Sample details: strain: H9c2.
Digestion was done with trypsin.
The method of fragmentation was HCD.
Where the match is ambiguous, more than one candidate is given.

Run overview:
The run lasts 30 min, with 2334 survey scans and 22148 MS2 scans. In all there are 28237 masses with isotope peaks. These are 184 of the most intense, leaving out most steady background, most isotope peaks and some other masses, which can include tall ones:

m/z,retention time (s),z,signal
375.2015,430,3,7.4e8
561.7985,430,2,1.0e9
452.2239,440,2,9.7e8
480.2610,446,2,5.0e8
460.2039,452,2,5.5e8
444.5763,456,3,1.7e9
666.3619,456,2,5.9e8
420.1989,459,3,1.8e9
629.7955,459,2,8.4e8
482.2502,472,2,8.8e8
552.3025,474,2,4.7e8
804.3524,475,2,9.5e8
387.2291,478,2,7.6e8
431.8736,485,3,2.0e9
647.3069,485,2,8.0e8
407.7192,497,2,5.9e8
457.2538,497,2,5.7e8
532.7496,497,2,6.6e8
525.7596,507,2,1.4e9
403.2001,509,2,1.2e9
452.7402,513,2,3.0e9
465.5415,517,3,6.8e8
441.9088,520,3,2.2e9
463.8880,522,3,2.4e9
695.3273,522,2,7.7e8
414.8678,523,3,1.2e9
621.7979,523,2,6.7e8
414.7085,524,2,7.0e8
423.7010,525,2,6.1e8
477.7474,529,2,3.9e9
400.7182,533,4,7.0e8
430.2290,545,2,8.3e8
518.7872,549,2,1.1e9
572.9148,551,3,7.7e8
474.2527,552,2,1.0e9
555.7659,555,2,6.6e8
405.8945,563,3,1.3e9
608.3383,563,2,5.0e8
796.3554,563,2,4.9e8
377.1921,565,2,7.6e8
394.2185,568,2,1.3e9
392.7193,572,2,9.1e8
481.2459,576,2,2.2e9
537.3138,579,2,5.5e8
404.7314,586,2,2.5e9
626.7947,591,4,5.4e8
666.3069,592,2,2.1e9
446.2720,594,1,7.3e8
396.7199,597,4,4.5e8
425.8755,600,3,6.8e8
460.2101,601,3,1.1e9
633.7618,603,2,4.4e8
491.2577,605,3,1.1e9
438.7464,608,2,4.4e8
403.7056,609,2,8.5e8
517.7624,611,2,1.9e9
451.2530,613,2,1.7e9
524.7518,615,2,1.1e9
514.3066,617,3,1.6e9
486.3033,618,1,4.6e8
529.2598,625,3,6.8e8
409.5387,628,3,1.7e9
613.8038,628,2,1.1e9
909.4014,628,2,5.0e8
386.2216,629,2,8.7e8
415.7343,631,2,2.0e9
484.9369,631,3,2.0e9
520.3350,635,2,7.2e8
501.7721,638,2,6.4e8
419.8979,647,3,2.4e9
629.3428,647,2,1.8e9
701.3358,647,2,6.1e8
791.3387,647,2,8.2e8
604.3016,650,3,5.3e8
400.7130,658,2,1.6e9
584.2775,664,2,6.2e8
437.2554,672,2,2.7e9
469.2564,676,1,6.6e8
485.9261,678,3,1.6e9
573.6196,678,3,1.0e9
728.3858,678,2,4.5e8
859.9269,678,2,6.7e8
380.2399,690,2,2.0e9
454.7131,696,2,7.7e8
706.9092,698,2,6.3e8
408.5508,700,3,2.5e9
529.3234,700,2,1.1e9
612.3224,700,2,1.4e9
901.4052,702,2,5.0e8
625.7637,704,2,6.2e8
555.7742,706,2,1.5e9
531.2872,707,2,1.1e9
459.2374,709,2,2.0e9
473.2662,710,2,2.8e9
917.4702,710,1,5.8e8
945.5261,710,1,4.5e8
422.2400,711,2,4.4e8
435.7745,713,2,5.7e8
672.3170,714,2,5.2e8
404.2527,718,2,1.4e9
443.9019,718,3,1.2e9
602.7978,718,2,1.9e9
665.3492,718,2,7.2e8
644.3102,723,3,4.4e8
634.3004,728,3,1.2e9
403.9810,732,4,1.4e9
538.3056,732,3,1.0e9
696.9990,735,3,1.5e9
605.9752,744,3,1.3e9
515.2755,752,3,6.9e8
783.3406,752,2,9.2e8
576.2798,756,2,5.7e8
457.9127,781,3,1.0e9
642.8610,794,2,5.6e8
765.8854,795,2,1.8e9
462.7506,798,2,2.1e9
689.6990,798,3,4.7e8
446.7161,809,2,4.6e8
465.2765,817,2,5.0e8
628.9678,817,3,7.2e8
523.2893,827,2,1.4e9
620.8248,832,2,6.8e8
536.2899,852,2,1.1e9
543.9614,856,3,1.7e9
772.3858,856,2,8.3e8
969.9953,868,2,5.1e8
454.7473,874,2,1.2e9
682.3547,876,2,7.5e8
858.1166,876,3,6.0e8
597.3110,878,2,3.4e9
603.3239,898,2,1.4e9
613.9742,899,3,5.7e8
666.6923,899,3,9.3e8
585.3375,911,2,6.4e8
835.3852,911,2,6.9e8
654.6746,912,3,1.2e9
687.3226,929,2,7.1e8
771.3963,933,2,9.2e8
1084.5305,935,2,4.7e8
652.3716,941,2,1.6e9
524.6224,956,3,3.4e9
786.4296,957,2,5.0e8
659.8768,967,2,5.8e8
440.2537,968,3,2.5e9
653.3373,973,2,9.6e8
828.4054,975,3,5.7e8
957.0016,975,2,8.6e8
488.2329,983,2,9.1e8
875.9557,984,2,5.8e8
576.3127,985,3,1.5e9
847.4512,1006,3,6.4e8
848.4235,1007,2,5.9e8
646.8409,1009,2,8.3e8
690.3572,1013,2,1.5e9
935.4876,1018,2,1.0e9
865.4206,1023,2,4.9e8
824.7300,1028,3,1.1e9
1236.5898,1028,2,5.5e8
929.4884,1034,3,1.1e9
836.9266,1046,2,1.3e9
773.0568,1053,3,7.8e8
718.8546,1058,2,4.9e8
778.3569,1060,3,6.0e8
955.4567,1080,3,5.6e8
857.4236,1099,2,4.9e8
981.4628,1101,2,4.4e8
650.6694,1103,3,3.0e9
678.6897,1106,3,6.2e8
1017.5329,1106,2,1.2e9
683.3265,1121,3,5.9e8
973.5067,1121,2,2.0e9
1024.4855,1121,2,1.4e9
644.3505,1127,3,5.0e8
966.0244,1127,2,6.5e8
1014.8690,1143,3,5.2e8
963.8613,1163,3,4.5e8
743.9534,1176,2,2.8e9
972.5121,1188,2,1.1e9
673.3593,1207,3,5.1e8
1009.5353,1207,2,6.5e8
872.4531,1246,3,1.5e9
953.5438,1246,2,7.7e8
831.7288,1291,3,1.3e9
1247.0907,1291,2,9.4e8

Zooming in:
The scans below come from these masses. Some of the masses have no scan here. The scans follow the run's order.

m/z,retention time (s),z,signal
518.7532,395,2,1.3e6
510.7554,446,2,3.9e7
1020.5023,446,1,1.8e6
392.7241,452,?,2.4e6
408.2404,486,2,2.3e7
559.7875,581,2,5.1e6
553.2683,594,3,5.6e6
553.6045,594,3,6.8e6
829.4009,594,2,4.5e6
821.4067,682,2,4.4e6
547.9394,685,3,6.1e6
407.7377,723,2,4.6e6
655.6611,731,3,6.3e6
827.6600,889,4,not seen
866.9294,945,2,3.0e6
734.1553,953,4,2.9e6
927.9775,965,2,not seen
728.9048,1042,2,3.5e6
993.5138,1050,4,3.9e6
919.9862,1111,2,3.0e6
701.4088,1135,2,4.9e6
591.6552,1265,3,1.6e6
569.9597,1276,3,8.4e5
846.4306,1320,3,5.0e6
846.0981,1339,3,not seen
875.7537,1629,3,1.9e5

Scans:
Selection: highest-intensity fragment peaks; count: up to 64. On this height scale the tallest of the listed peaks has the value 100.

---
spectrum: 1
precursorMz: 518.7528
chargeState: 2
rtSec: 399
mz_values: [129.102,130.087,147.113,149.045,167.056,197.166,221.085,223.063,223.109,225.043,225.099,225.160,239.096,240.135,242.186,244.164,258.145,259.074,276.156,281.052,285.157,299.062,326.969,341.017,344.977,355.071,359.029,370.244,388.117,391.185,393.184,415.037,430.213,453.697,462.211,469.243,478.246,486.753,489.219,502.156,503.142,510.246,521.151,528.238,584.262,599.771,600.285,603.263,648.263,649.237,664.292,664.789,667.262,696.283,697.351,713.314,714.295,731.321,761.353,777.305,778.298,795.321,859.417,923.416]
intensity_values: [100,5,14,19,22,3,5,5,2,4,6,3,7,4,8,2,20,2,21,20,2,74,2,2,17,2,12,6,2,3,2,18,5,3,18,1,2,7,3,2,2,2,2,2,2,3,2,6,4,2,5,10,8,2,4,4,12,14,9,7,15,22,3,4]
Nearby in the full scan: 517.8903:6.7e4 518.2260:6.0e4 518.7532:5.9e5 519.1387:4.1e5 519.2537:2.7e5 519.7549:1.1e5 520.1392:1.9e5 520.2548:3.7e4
Best match: LKQM[+15.9949]EDEK (99%)
Annotation:
  129.102 y1-H2O
  130.087 y1-NH3
  147.113 y1
  225.160 b2-NH3
  242.186 b2
  258.145 y2-H2O
  276.156 y2
  370.244 b3
  391.185 y3
  430.213 y7-CH4SO 2+
  453.697 y7-NH3 2+
  462.211 y7 2+
  486.753 p-CH4SO 2+
  510.246 p-NH3 2+
  603.263 y5-CH4SO
  667.262 y5
  697.351 b6-CH4SO
  731.321 y6-CH4SO
  761.353 b6
  777.305 y6-H2O
  778.298 y6-NH3
  795.321 y6
  859.417 y7-CH4SO
  923.416 y7

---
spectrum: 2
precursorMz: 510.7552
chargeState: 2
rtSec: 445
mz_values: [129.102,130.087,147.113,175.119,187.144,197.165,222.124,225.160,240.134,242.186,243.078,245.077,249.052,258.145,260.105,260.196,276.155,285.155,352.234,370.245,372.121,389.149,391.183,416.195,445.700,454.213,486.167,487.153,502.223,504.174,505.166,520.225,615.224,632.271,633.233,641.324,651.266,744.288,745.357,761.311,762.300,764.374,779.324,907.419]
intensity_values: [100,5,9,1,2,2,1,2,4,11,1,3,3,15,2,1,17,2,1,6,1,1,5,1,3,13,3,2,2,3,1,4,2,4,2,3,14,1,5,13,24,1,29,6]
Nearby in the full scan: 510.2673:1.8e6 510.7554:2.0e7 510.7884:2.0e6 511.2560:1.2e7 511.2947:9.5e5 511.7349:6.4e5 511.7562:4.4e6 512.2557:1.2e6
Relative to scan 1, this peptide measures about 16.00 Da lighter. The peaks in common include that scan's b2, b3, y1, y2 and y3. Shifted by that mass, divided by the ion's charge: scan 1's b6 to 745.357, y5 to 651.266, y6 to 779.324, y7 to 907.419, y7 2+ to 454.213.
Best match: LKQMEDEK (99%)
Annotation:
  129.102 y1-H2O
  130.087 y1-NH3
  147.113 y1
  225.160 b2-NH3
  242.186 b2
  245.077 int(ED)
  258.145 y2-H2O
  260.105 int(QM)
  276.155 y2
  352.234 b3-H2O
  370.245 b3
  389.149 int(QME)
  391.183 y3
  445.700 y7-NH3 2+
  454.213 y7 2+
  504.174 int(QMED)
  520.225 y4
  651.266 y5
  745.357 b6
  761.311 y6-H2O
  762.300 y6-NH3
  779.324 y6
  907.419 y7

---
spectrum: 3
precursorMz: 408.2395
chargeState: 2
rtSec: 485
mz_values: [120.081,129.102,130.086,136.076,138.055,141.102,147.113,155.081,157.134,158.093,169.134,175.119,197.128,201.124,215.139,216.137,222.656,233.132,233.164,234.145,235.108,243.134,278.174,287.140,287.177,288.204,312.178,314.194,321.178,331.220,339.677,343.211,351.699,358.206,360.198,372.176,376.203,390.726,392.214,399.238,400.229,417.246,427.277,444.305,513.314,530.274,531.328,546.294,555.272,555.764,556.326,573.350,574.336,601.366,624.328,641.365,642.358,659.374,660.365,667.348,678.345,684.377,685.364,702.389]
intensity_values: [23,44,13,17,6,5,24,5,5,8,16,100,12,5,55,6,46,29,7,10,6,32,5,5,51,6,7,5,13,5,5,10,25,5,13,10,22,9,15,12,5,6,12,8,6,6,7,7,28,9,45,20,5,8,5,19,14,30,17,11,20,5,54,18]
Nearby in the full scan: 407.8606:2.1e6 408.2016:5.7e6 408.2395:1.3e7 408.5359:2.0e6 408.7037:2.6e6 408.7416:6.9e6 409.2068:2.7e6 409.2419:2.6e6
Best match: unassigned

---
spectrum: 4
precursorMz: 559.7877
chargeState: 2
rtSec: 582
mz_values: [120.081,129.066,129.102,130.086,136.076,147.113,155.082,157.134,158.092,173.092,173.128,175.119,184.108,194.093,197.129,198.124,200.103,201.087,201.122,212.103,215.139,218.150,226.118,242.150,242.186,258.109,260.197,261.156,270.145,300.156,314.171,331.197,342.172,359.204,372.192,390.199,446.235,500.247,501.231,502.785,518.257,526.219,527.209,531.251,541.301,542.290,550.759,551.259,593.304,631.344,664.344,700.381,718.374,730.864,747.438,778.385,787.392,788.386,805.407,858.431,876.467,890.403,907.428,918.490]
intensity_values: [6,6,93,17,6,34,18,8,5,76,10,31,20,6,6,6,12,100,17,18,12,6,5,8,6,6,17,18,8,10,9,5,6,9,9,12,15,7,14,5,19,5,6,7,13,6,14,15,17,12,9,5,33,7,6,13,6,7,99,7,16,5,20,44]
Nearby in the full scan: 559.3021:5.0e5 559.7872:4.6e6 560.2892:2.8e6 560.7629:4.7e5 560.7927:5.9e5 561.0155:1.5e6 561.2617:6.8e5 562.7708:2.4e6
Best match: AEISSIQENK (99%)
Annotation:
  129.102 y1-H2O
  130.086 y1-NH3
  147.113 y1
  173.092 a2
  173.128 int(IS-CO)
  201.087 b2
  201.122 int(IS)
  242.150 int(IQ)
  258.109 int(QE)
  261.156 y2
  314.171 b3
  372.192 y3-H2O
  390.199 y3
  500.247 y4-H2O
  501.231 y4-NH3
  518.257 y4
  631.344 y5
  718.374 y6
  787.392 y7-H2O
  788.386 y7-NH3
  805.407 y7
  918.490 y8

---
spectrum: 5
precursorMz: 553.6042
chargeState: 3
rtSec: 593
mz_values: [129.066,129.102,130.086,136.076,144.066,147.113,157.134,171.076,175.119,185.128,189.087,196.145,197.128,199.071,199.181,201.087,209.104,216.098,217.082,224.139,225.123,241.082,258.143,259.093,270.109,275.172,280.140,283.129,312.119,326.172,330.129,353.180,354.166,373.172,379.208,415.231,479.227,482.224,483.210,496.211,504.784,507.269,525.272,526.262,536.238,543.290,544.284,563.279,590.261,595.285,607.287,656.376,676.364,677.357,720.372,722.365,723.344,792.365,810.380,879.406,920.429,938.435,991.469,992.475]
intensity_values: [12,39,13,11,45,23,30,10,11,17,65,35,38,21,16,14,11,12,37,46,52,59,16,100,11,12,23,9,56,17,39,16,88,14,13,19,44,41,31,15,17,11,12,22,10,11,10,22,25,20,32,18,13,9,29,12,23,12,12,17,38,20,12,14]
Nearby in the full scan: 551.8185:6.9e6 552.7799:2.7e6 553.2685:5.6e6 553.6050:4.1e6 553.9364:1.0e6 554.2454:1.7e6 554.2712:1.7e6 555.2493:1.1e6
Best match: DTAAHVQSQLQGM[+15.9949]QK selected as M+1 (99%)
Annotation:
  129.102 y1-H2O
  130.086 y1-NH3
  147.113 y1
  189.087 a2
  199.071 b2-H2O
  217.082 b2
  258.143 y2-NH3
  270.109 b3-H2O
  275.172 y2
  280.140 int(AAH)
  379.208 int(AAHV)
  415.231 y4-CH4SO
  479.227 y4
  496.211 b5
  526.262 b10 2+
  543.290 y5-CH4SO
  590.261 y5-NH3
  595.285 b6
  607.287 y5
  656.376 y6-CH4SO
  720.372 y6
  723.344 b7
  792.365 b8-H2O
  810.380 b8
  920.429 b9-H2O
  938.435 b9

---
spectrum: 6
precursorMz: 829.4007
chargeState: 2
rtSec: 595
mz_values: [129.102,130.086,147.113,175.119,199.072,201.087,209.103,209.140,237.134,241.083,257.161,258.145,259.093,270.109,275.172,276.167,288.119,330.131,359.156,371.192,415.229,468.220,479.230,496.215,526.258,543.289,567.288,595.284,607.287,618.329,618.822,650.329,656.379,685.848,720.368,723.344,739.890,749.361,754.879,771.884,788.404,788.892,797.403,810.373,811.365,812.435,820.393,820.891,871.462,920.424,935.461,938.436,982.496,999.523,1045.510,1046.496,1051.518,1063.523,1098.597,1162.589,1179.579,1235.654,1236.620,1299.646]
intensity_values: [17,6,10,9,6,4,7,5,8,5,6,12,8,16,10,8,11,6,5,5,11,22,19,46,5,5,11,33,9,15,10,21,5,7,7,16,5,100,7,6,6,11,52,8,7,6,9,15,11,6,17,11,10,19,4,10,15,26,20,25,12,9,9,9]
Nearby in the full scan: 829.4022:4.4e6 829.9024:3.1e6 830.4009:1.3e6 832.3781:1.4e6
Best match: DTAAHVQSQLQGM[+15.9949]QK (99%)
Annotation:
  129.102 y1-H2O
  130.086 y1-NH3
  147.113 y1
  199.072 b2-H2O
  209.103 int(AH)
  209.140 int(HV-CO)
  237.134 int(HV)
  257.161 y2-H2O
  258.145 y2-NH3
  270.109 b3-H2O
  275.172 y2
  288.119 b3
  359.156 b4
  415.229 y4-CH4SO
  468.220 a5
  479.230 y4
  496.215 b5
  526.258 b10 2+
  543.289 y5-CH4SO
  567.288 a6
  595.284 b6
  607.287 y5
  618.329 y11-CH4SO 2+
  650.329 y11 2+
  685.848 y12 2+
  720.368 y6
  723.344 b7
  739.890 y14-CH4SO 2+
  771.884 y14 2+
  797.403 p-CH4SO 2+
  810.373 b8
  820.393 p-H2O 2+
  820.891 p-NH3 2+
  871.462 y8-CH4SO
  920.424 b9-H2O
  935.461 y8
  938.436 b9
  999.523 y9-CH4SO
  1045.510 y9-H2O
  1046.496 y9-NH3
  1051.518 b10
  1063.523 y9
  1098.597 y10-CH4SO
  1162.589 y10
  1179.579 b11
  1235.654 y11-CH4SO
  1299.646 y11

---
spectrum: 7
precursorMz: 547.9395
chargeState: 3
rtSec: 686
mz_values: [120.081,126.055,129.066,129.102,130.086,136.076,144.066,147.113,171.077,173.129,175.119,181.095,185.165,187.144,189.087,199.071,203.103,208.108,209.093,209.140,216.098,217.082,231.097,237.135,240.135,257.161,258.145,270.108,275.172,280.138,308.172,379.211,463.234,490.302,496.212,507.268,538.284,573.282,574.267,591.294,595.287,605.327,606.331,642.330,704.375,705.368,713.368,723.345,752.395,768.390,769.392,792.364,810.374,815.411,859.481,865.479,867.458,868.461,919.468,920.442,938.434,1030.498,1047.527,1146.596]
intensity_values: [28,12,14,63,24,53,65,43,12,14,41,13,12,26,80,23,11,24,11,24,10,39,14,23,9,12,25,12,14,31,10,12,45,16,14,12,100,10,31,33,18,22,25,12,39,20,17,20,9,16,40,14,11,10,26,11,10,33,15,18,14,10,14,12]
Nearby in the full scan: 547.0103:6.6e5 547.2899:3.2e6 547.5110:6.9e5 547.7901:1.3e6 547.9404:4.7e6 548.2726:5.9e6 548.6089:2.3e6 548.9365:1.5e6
Compared with scan 6, the neutral mass is about 15.99 Da lighter. Shared peaks include scan 6's b5, b6, b7, b8, b9, y1 and y2. Shifted by that mass: scan 6's y4 to 463.234, y5 to 591.294, y6 to 704.375, y8 to 919.468, y9 to 1047.527.
Best match: DTAAHVQSQLQGMQK (99%)
Annotation:
  129.102 y1-H2O
  130.086 y1-NH3
  147.113 y1
  189.087 a2
  199.071 b2-H2O
  217.082 b2
  257.161 y2-H2O
  258.145 y2-NH3
  270.108 b3-H2O
  275.172 y2
  280.138 int(AAH)
  308.172 int(AHV)
  379.211 int(AAHV)
  463.234 y4
  496.212 b5
  574.267 y5-NH3
  591.294 y5
  595.287 b6
  642.330 y11 2+
  704.375 y6
  713.368 y13 2+
  723.345 b7
  792.364 b8-H2O
  810.374 b8
  815.411 y7-NH3
  919.468 y8
  938.434 b9
  1030.498 y9-NH3
  1047.527 y9
  1146.596 y10

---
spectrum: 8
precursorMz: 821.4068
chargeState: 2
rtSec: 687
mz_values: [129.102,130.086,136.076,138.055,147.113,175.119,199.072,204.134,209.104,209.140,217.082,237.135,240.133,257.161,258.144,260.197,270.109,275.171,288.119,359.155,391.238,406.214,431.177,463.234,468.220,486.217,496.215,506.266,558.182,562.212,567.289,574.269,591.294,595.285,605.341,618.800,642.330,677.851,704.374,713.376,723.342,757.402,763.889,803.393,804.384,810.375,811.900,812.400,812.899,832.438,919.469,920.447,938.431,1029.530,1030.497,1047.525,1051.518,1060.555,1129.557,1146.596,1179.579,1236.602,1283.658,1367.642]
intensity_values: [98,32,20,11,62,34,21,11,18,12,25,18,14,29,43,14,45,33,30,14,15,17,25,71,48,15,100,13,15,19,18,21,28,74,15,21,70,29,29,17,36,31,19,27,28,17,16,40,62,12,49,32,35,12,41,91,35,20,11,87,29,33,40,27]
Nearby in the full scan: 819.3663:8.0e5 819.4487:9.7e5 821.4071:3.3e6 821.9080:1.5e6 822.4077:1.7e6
The same neutral mass as scan 7, in a different charge state and at about the same time. Shared peaks include scan 7's y4, y5, y6, y8, y9, y10, y11 2+ and y13 2+.
Best match: DTAAHVQSQLQGMQK (99%)
Annotation:
  129.102 y1-H2O
  130.086 y1-NH3
  147.113 y1
  199.072 b2-H2O
  209.104 int(AH)
  209.140 int(HV-CO)
  217.082 b2
  237.135 int(HV)
  257.161 y2-H2O
  258.144 y2-NH3
  270.109 b3-H2O
  275.171 y2
  288.119 b3
  359.155 b4
  406.214 y3
  463.234 y4
  468.220 a5
  496.215 b5
  567.289 a6
  574.269 y5-NH3
  591.294 y5
  595.285 b6
  618.800 b12 2+
  642.330 y11 2+
  677.851 y12 2+
  704.374 y6
  713.376 y13 2+
  723.342 b7
  763.889 y14 2+
  810.375 b8
  812.400 p-H2O 2+
  812.899 p-NH3 2+
  832.438 y7
  919.469 y8
  938.431 b9
  1029.530 y9-H2O
  1030.497 y9-NH3
  1047.525 y9
  1051.518 b10
  1129.557 y10-NH3
  1146.596 y10
  1179.579 b11
  1236.602 b12
  1283.658 y11
  1367.642 b13

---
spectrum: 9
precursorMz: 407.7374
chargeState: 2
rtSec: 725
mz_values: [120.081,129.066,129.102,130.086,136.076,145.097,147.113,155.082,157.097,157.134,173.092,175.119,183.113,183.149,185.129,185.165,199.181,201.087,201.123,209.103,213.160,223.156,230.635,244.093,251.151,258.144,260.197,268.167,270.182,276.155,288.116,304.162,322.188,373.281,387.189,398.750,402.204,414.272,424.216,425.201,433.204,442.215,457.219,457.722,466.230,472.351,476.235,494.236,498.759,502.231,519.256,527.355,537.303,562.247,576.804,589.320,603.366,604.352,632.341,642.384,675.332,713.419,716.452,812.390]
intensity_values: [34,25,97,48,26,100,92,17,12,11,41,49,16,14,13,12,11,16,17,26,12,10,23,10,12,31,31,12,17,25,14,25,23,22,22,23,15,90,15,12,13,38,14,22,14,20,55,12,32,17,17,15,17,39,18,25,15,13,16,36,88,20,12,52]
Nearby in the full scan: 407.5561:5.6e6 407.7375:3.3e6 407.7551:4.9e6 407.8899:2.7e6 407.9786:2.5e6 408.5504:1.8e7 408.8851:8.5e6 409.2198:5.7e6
Best match: TADIPGLK (99%)
Annotation:
  129.102 y1-H2O
  130.086 y1-NH3
  145.097 a2
  147.113 y1
  155.082 b2-H2O
  173.092 b2
  260.197 y2
  268.167 int(IPG)
  288.116 b3
  414.272 y4
  527.355 y5
  642.384 y6
  713.419 y7
Probably co-isolated: AGVLAHLEEER (3+), giving b2 129.066, y1 175.119, y2 304.162, y3 433.204, y4 562.247, y5 675.332, y6 812.390

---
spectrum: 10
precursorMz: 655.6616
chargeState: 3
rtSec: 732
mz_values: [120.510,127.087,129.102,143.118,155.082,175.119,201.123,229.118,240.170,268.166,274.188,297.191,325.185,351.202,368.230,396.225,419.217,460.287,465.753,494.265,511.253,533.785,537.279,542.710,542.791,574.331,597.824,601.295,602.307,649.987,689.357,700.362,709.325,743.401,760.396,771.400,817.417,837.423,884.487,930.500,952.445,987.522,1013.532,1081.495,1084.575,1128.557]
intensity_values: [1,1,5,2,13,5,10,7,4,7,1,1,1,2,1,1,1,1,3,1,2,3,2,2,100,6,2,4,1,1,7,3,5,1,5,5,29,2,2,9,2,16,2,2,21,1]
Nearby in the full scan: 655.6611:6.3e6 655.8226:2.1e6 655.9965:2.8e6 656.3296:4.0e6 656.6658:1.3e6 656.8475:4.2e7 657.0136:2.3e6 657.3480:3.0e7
Best match: RDTVEVALEDKGDNTFR (90%)
Annotation:
  175.119 y1
  419.217 y7 2+
  537.279 y4
  601.295 b5
  649.987 p-NH3 3+
  700.362 b6
  709.325 y6
  743.401 a7
  771.400 b7
  837.423 y7
  884.487 b8
  952.445 y8
  1013.532 b9
  1081.495 y9
  1128.557 b10

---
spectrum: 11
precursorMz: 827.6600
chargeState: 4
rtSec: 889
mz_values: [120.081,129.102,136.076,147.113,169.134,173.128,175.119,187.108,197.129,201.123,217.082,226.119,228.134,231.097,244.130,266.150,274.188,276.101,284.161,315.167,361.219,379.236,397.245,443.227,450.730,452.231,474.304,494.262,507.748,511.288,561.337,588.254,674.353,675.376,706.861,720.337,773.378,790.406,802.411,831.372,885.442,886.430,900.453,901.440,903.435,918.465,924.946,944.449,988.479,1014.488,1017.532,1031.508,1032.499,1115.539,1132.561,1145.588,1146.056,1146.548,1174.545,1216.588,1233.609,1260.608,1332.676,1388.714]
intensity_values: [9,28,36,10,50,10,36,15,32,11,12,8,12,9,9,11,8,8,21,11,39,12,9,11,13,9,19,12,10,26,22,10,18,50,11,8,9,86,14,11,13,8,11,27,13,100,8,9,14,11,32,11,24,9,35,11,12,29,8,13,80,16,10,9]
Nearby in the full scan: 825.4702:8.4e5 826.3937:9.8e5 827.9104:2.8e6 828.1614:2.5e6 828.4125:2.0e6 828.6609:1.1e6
Best match: PVSINYQTEIDKPSQM[+15.9949]QVTDVQDNSISVR (75%) or PVSINYQTEIDKP[+15.9949]SQMQVTDVQDNSISVR (20%)
Positional isomers that this scan does not fully resolve.
Annotation (top candidate):
  136.076 Y immonium
  169.134 a2
  173.128 int(SI-CO)
  175.119 y1
  187.108 int(VS)
  197.129 b2
  201.123 int(SI)
  217.082 int(TD)
  228.134 int(IN)
  231.097 int(TE)
  244.130 int(DK)
  266.150 b3-H2O
  274.188 y2
  276.101 int(QM[+15.9949])
  284.161 b3
  315.167 int(SIN)
  361.219 y3
  379.236 b4-H2O
  397.245 b4
  450.730 y8-H2O 2+
  474.304 y4
  494.262 b5-NH3
  511.288 b5
  561.337 y5
  674.353 b6
  675.376 y6
  773.378 y7-NH3
  790.406 y7
  802.411 b7
  885.442 b8-H2O
  886.430 b8-NH3
  900.453 y8-H2O
  901.440 y8-NH3
  918.465 y8
  988.479 b17 2+
  1014.488 b9-H2O
  1017.532 y9
  1032.499 b9
  1115.539 y10-NH3
  1132.561 y10
  1145.588 b10
  1146.056 b20 2+
  1146.548 b20 2+ isotope
  1216.588 y11-NH3
  1233.609 y11
  1260.608 b11
  1332.676 y12
  1388.714 b12

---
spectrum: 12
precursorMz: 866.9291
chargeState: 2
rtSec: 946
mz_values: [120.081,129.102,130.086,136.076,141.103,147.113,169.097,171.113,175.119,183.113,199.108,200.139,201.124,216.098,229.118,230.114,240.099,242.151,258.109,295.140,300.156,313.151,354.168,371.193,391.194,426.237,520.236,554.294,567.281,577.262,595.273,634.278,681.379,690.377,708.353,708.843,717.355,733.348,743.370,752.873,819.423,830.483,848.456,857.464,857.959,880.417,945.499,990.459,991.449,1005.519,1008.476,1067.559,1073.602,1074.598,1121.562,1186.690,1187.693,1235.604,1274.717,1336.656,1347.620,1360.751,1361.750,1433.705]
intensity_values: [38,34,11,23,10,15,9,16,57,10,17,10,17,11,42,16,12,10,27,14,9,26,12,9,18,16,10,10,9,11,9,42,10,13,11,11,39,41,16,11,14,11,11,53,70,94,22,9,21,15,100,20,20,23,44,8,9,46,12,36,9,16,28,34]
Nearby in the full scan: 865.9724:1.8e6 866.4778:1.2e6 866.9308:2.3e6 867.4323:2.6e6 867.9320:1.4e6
Best match: LDAPTNLQFVNETDR (99%)
Annotation:
  120.081 F immonium
  141.103 int(AP-CO)
  169.097 int(AP)
  171.113 int(PT-CO)
  175.119 y1
  199.108 int(PT)
  201.124 a2
  216.098 int(TN)
  229.118 b2
  242.151 int(LQ)
  295.140 int(PTN-H2O)
  300.156 b3
  313.151 int(PTN)
  391.194 y3
  426.237 int(PTNL)
  520.236 y4
  554.294 int(PTNLQ)
  595.273 b6-NH3
  634.278 y5
  708.353 b7-NH3
  708.843 y12-NH3 2+
  717.355 y12 2+
  733.348 y6
  752.873 y13 2+
  880.417 y7
  990.459 y8-H2O
  991.449 y8-NH3
  1008.476 y8
  1121.562 y9
  1235.604 y10
  1336.656 y11
  1433.705 y12
Probably co-isolated: QEISSLKDELQTALR (2+), giving b2 258.109, b3 371.193, y8 945.499, y9 1073.602, y12 1360.751

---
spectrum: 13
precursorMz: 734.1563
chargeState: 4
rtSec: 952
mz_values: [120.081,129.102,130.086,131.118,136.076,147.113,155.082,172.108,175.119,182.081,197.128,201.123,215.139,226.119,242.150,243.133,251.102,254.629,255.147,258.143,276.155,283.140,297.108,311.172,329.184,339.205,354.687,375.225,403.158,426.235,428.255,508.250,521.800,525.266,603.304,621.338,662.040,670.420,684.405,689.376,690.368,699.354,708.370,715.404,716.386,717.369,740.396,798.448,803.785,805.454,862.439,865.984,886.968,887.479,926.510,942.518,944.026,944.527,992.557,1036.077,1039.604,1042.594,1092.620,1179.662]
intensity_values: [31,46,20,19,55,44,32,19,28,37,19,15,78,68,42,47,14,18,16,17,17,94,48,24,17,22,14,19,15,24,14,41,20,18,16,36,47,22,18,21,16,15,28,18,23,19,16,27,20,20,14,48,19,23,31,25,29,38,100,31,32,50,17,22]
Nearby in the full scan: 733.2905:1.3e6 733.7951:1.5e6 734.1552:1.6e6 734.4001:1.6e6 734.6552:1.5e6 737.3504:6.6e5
Best match: LEPGQPQLSPGVSTIHLHPQFPVVVEK (99%)
Annotation:
  120.081 F immonium
  129.102 y1-H2O
  130.086 y1-NH3
  147.113 y1
  215.139 a2
  243.133 b2
  258.143 y2-H2O
  276.155 y2
  283.140 int(PGQ)
  311.172 int(QLS-H2O)
  329.184 int(QLS)
  339.205 int(PQL)
  375.225 y3
  426.235 int(PQLS)
  508.250 b5-NH3
  521.800 y9 2+
  525.266 b5
  621.338 int(PGQPQL)
  662.040 y18 3+
  670.420 y6
  715.404 y12 2+
  803.785 y22 3+
  865.984 y15 2+
  944.026 y17 2+
  944.527 y17 2+ isotope
  992.557 y18 2+
  1036.077 y19 2+
  1042.594 y9
  1092.620 y20 2+
  1179.662 y10

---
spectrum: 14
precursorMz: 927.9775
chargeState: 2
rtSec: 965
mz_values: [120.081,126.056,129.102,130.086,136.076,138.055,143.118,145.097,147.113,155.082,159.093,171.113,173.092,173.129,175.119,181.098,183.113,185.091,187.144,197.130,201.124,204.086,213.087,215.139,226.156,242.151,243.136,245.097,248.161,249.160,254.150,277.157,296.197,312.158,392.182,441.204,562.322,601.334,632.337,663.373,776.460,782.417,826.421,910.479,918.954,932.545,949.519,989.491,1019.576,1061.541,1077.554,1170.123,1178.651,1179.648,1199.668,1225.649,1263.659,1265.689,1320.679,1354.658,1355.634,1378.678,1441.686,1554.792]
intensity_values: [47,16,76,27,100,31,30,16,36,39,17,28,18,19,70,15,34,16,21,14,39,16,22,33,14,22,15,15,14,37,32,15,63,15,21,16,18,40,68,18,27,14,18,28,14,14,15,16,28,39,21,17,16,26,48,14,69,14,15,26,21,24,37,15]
Best match: VTLYDPM[+15.9949]SGVLTSVQTK (99%)
Annotation:
  129.102 y1-H2O
  130.086 y1-NH3
  136.076 Y immonium
  147.113 y1
  173.129 a2
  183.113 b2-H2O
  201.124 b2
  248.161 y2
  296.197 b3-H2O
  392.182 int(LYD)
  562.322 y5
  632.337 y12 2+
  663.373 y6
  776.460 y7
  932.545 y9
  1019.576 y10
  1199.668 y12-CH4SO
  1263.659 y12
  1378.678 y13

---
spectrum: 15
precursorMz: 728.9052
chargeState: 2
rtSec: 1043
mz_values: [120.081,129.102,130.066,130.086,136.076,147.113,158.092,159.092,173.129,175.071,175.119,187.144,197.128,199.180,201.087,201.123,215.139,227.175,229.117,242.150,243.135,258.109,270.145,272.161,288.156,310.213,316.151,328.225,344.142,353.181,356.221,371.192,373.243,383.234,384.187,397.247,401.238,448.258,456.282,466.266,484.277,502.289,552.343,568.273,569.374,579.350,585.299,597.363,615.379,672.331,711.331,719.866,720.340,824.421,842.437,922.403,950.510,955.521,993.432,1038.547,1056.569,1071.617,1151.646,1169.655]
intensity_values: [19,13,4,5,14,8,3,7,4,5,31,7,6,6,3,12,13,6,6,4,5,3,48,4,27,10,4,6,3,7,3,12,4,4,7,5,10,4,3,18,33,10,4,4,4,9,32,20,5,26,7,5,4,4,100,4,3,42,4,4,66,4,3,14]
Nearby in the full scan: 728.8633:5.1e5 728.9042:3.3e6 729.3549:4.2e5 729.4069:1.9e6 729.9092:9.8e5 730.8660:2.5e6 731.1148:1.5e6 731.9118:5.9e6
Best match: SSLLTILGSPSPER (99%)
Annotation:
  158.092 y1-NH3
  173.129 int(SL-CO)
  175.071 b2
  175.119 y1
  187.144 int(LT-CO)
  197.128 int(LT-H2O)
  199.180 int(LL-CO)
  201.123 int(SL)
  215.139 int(LT)
  227.175 int(LL)
  270.145 b3-H2O
  288.156 b3
  310.213 int(LLT-H2O)
  328.225 int(LLT)
  373.243 a4
  384.187 y3-NH3
  401.238 b4
  484.277 b5-H2O
  502.289 b5
  568.273 y5-NH3
  585.299 y5
  597.363 b6-H2O
  672.331 y6
  824.421 y8-H2O
  842.437 y8
  955.521 y9
  1056.569 y10
  1151.646 y11-H2O
  1169.655 y11

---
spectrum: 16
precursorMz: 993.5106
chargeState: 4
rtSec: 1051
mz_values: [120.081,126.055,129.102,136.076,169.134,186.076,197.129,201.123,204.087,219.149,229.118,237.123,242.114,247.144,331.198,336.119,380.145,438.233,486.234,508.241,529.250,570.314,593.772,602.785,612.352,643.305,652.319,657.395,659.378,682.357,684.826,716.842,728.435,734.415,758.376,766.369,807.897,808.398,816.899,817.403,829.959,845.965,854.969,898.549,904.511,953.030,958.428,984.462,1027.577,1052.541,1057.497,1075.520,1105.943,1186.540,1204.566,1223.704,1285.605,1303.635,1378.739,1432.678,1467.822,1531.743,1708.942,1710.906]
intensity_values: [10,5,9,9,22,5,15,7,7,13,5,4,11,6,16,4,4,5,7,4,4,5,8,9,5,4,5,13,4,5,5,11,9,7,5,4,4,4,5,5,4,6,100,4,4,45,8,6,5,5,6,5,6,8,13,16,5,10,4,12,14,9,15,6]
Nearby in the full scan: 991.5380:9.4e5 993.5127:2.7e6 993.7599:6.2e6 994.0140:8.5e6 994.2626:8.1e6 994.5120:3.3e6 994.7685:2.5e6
Best match: FVPREEGPYEVEVTYDGVPVPGSPFPVEAVAPTKPSK (99%)
Annotation:
  120.081 F immonium
  129.102 y1-H2O
  136.076 Y immonium
  169.134 int(VP-CO)
  197.129 int(VP)
  201.123 int(VT)
  219.149 a2
  229.118 int(EV)
  242.114 int(PGS)
  247.144 b2
  331.198 y3
  336.119 int(YDG)
  380.145 int(TYD)
  438.233 int(PVPGS)
  486.234 int(PGSPF)
  570.314 y17 3+
  602.785 b10 2+
  612.352 y12 2+
  652.319 b11 2+
  657.395 y6
  716.842 b12 2+
  728.435 y7
  734.415 y14 2+
  758.376 b6
  766.369 b13 2+
  807.897 b14-H2O 2+
  808.398 b14-H2O 2+ isotope
  816.899 b14 2+
  817.403 b14 2+ isotope
  845.965 y17-H2O 2+
  854.969 y17 2+
  904.511 y18 2+
  953.030 y19 2+
  984.462 b17 2+
  1027.577 y10
  1075.520 b9
  1204.566 b10
  1223.704 y12
  1303.635 b11
  1432.678 b12
  1467.822 y14
  1531.743 b13
  1708.942 y17

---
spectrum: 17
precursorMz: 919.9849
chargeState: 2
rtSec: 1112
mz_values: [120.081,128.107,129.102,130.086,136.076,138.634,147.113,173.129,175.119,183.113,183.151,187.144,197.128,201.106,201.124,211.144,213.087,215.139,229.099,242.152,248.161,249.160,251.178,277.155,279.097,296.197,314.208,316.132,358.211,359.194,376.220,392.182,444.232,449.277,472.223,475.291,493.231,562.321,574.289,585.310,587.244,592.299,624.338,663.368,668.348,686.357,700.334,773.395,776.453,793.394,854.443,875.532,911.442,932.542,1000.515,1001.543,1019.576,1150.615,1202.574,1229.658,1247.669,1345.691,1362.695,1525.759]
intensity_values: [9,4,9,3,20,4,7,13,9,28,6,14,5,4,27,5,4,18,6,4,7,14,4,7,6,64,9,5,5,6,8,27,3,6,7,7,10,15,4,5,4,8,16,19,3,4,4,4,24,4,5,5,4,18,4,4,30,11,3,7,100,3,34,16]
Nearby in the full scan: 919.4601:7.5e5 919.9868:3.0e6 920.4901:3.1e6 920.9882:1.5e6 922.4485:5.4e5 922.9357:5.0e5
Compared with scan 14, this peptide measures about 15.99 Da lighter. Shared peaks include that scan's b2, y1, y2, y5, y6, y7, y9 and y10. Shifted by that mass, divided by the ion's charge: scan 14's y12 to 1247.669, y12 2+ to 624.338, y13 to 1362.695.
Best match: VTLYDPMSGVLTSVQTK (99%)
Annotation:
  129.102 y1-H2O
  130.086 y1-NH3
  136.076 Y immonium
  147.113 y1
  173.129 a2
  183.113 b2-H2O
  187.144 int(TL-CO)
  197.128 int(TL-H2O)
  201.106 int(PM-CO)
  201.124 b2
  213.087 int(DP)
  215.139 int(TL)
  229.099 int(PM)
  248.161 y2
  249.160 int(LY-CO)
  277.155 int(LY)
  279.097 int(YD)
  296.197 b3-H2O
  314.208 b3
  316.132 int(PMS)
  358.211 y3-H2O
  359.194 y3-NH3
  376.220 y3
  392.182 int(LYD)
  472.223 int(PMSGV)
  475.291 y4
  493.231 int(TLYD)
  562.321 y5
  574.289 b5-H2O
  585.310 int(PMSGVL)
  592.299 b5
  624.338 y12 2+
  663.368 y6
  776.453 y7
  932.542 y9
  1019.576 y10
  1150.615 y11
  1229.658 y12-H2O
  1247.669 y12
  1362.695 y13
  1525.759 y14

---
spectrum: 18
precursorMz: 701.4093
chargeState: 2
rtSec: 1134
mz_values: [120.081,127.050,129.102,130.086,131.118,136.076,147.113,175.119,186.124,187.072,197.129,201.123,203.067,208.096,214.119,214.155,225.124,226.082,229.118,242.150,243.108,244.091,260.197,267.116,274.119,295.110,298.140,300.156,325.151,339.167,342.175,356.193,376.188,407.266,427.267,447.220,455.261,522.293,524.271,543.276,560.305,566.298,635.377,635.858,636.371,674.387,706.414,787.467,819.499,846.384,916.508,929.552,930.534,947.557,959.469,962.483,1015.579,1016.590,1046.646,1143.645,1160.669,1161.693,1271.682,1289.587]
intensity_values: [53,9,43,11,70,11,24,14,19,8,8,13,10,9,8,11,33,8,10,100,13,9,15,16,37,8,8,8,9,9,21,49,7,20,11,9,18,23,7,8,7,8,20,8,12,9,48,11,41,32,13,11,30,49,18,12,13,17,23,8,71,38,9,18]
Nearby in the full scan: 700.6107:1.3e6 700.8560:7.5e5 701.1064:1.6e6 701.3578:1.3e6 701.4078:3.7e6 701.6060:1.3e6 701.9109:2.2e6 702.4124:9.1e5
Best match: LQNVQIALDFLK (99%)
Annotation:
  120.081 F immonium
  129.102 y1-H2O
  130.086 y1-NH3
  147.113 y1
  186.124 int(NV-CO)
  201.123 int(LD-CO)
  214.119 int(NV)
  214.155 a2
  225.124 b2-NH3
  229.118 int(LD)
  242.150 b2
  243.108 int(QN)
  260.197 y2
  300.156 int(ALD)
  339.167 b3-NH3
  342.175 int(QNV)
  356.193 b3
  376.188 int(LDF)
  407.266 y3
  427.267 a4
  455.261 b4
  522.293 y4
  566.298 b5-NH3
  635.377 y5
  635.858 y11-H2O 2+
  706.414 y6
  819.499 y7
  929.552 y8-H2O
  930.534 y8-NH3
  947.557 y8
  1143.645 y10-NH3
  1160.669 y10

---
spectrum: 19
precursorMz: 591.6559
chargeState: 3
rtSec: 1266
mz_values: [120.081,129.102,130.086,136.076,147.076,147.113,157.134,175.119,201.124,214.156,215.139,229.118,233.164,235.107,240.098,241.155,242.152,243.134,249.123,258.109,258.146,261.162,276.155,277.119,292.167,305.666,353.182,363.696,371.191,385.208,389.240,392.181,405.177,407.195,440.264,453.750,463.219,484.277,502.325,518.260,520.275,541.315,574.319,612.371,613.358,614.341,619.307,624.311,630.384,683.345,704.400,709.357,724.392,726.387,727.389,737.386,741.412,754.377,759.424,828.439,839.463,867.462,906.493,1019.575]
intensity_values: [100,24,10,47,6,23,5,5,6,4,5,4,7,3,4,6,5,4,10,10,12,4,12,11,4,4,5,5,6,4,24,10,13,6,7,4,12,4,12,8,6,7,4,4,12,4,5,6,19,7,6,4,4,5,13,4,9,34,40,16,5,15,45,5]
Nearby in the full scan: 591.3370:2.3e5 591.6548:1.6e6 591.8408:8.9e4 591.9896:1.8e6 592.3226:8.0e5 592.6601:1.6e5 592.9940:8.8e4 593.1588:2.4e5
Best match: YKDLYALFEQILEK (99%)
Annotation:
  120.081 F immonium
  129.102 y1-H2O
  130.086 y1-NH3
  136.076 Y immonium
  147.113 y1
  201.124 int(DL-CO)
  214.156 int(QI-CO)
  215.139 int(LE-CO)
  229.118 int(DL)
  233.164 int(LF-CO)
  235.107 int(YA)
  240.098 int(EQ-H2O)
  242.152 int(QI)
  243.134 int(LE)
  249.123 int(FE-CO)
  258.109 int(EQ)
  258.146 y2-H2O
  261.162 int(LF)
  276.155 y2
  277.119 int(FE)
  292.167 b2
  353.182 int(EQI-H2O)
  371.191 int(EQI)
  389.240 y3
  392.181 int(DLY)
  405.177 int(FEQ)
  407.195 b3
  453.750 y7 2+
  463.219 int(DLYA)
  484.277 int(EQIL)
  502.325 y4
  518.260 int(LFEQ)
  520.275 b4
  612.371 y5-H2O
  613.358 y5-NH3
  630.384 y5
  683.345 b5
  726.387 a6
  754.377 b6
  759.424 y6
  839.463 a7
  867.462 b7
  906.493 y7
  1019.575 y8

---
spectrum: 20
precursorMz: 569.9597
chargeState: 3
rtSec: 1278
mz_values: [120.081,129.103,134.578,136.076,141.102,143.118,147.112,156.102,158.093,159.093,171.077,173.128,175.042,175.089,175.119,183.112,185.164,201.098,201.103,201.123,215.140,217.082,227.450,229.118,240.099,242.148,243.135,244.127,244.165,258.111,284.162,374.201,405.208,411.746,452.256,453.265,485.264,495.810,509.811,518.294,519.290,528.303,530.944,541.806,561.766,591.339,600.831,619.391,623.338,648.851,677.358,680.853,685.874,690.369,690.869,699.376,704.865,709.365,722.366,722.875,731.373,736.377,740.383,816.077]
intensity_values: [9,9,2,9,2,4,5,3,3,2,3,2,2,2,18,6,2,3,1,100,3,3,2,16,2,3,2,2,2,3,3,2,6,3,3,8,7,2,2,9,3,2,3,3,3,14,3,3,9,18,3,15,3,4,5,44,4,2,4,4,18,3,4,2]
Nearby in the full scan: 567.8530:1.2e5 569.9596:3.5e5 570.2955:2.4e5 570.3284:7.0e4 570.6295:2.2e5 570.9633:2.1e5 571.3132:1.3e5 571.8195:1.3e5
Best match: unknown

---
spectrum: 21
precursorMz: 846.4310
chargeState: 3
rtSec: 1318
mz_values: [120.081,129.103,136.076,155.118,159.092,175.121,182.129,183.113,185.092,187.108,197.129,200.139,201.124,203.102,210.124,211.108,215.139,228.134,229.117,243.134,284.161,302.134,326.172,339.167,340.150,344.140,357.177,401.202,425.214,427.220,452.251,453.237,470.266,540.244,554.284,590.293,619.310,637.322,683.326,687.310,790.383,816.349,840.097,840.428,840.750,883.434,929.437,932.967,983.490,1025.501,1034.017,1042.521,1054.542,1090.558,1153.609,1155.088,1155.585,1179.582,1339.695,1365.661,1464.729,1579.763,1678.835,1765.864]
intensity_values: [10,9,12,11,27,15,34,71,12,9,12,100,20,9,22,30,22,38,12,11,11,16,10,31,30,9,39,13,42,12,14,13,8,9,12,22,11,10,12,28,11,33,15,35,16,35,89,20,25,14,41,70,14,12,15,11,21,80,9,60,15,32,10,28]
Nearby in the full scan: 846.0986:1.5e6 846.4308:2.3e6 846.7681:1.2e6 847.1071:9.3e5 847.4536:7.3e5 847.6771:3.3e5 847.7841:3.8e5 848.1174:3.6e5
Best match: QVEITTVSVDVWHILEFDYSR selected as M+1 (99%)
Annotation:
  120.081 F immonium
  136.076 Y immonium
  159.092 W immonium
  175.121 y1
  183.113 int(TV-H2O)
  185.092 int(TT-H2O)
  187.108 int(VS)
  197.129 int(IT-H2O)
  200.139 a2
  201.124 int(TV)
  203.102 int(TT)
  210.124 b2-H2O
  211.108 b2-NH3
  215.139 int(IT)
  228.134 b2
  229.117 int(VE)
  243.134 int(EI)
  302.134 int(SVD)
  339.167 b3-H2O
  340.150 b3-NH3
  357.177 b3
  401.202 int(VSVD)
  425.214 y3
  452.251 b4-H2O
  453.237 b4-NH3
  470.266 b4
  540.244 y4
  554.284 b5-NH3
  590.293 y9 2+
  683.326 y10 2+
  687.310 y5
  790.383 y12 2+
  816.349 y6
  840.097 p-H2O 3+
  840.428 p-NH3 3+
  883.434 y14 2+
  929.437 y7
  932.967 y15 2+
  983.490 y16 2+
  1025.501 y8-NH3
  1034.017 y17 2+
  1042.521 y8
  1054.542 b10-H2O
  1090.558 y18 2+
  1153.609 b11-H2O
  1155.088 y19 2+
  1155.585 y19 2+ isotope
  1179.582 y9
  1339.695 b12-H2O
  1365.661 y10
  1464.729 y11
  1579.763 y12
  1678.835 y13
  1765.864 y14

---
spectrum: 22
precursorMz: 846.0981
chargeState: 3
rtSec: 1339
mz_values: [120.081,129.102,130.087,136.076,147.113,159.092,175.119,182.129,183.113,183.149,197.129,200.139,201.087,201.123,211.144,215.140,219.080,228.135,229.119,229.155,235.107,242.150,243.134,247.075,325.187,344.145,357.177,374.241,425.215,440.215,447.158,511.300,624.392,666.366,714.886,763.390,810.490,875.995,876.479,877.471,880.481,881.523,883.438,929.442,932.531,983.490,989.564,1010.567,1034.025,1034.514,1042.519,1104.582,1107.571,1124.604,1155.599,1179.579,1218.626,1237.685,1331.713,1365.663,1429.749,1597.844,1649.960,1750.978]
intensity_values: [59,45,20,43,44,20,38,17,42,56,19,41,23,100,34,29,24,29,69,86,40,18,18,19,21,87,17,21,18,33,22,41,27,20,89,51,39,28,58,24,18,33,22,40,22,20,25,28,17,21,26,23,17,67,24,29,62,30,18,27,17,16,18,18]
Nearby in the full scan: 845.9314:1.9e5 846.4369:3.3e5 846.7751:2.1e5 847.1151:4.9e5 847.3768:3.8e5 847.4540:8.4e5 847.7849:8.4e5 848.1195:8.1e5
Best match: QVEITTVSVDVWHILEFDYSR (99%)
Annotation:
  120.081 F immonium
  136.076 Y immonium
  159.092 W immonium
  175.119 y1
  200.139 a2
  228.135 b2
  357.177 b3
  425.215 y3
  883.438 y14 2+
  929.442 y7
  983.490 y16 2+
  1034.025 y17 2+
  1042.519 y8
  1179.579 y9
  1365.663 y10

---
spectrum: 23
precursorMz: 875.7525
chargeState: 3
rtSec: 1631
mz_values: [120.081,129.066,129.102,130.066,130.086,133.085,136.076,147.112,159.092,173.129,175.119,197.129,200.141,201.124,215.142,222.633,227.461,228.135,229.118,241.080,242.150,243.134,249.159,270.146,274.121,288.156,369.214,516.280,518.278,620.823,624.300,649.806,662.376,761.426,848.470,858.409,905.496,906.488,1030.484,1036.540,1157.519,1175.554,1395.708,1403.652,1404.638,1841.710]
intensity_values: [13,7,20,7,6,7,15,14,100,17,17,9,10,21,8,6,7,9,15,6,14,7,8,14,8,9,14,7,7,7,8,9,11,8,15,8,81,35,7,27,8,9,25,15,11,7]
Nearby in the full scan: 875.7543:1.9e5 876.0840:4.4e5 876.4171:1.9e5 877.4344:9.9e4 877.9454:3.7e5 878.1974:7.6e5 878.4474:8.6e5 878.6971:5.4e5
Best match: SLSVQDGLDEMLDWMGSVESSLVK (90%)
Annotation:
  129.102 y1-H2O
  130.086 y1-NH3
  147.112 y1
  159.092 W immonium
  173.129 a2
  200.141 int(VQ-CO)
  201.124 b2
  215.142 y4-NH3 2+
  228.135 int(VQ)
  229.118 int(LD)
  270.146 b3-H2O
  288.156 b3
  369.214 b4-H2O
  662.376 y6
  761.426 y7
  848.470 y8
  905.496 y9
  1036.540 y10
  1157.519 b11-H2O
  1403.652 b13

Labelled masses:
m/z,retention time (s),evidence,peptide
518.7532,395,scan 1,LKQM[+15.9949]EDEK
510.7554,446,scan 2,LKQMEDEK
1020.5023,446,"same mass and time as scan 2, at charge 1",LKQMEDEK
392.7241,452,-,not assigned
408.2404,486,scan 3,not assigned
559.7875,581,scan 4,AEISSIQENK
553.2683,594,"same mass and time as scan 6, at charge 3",DTAAHVQSQLQGM[+15.9949]QK
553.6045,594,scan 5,DTAAHVQSQLQGM[+15.9949]QK selected as M+1
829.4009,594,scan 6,DTAAHVQSQLQGM[+15.9949]QK
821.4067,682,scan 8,DTAAHVQSQLQGMQK
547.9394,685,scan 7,DTAAHVQSQLQGMQK
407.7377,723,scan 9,TADIPGLK
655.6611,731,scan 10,RDTVEVALEDKGDNTFR
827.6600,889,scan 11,PVSINYQTEIDKPSQM[+15.9949]QVTDVQDNSISVR (site uncertain)
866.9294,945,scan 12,LDAPTNLQFVNETDR
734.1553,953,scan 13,LEPGQPQLSPGVSTIHLHPQFPVVVEK
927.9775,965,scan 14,VTLYDPM[+15.9949]SGVLTSVQTK
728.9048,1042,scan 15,SSLLTILGSPSPER
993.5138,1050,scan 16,FVPREEGPYEVEVTYDGVPVPGSPFPVEAVAPTKPSK
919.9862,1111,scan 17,VTLYDPMSGVLTSVQTK
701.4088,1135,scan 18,LQNVQIALDFLK
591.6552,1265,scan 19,YKDLYALFEQILEK
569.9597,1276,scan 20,not assigned
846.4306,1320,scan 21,QVEITTVSVDVWHILEFDYSR selected as M+1
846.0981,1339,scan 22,QVEITTVSVDVWHILEFDYSR
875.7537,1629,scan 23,SLSVQDGLDEMLDWMGSVESSLVK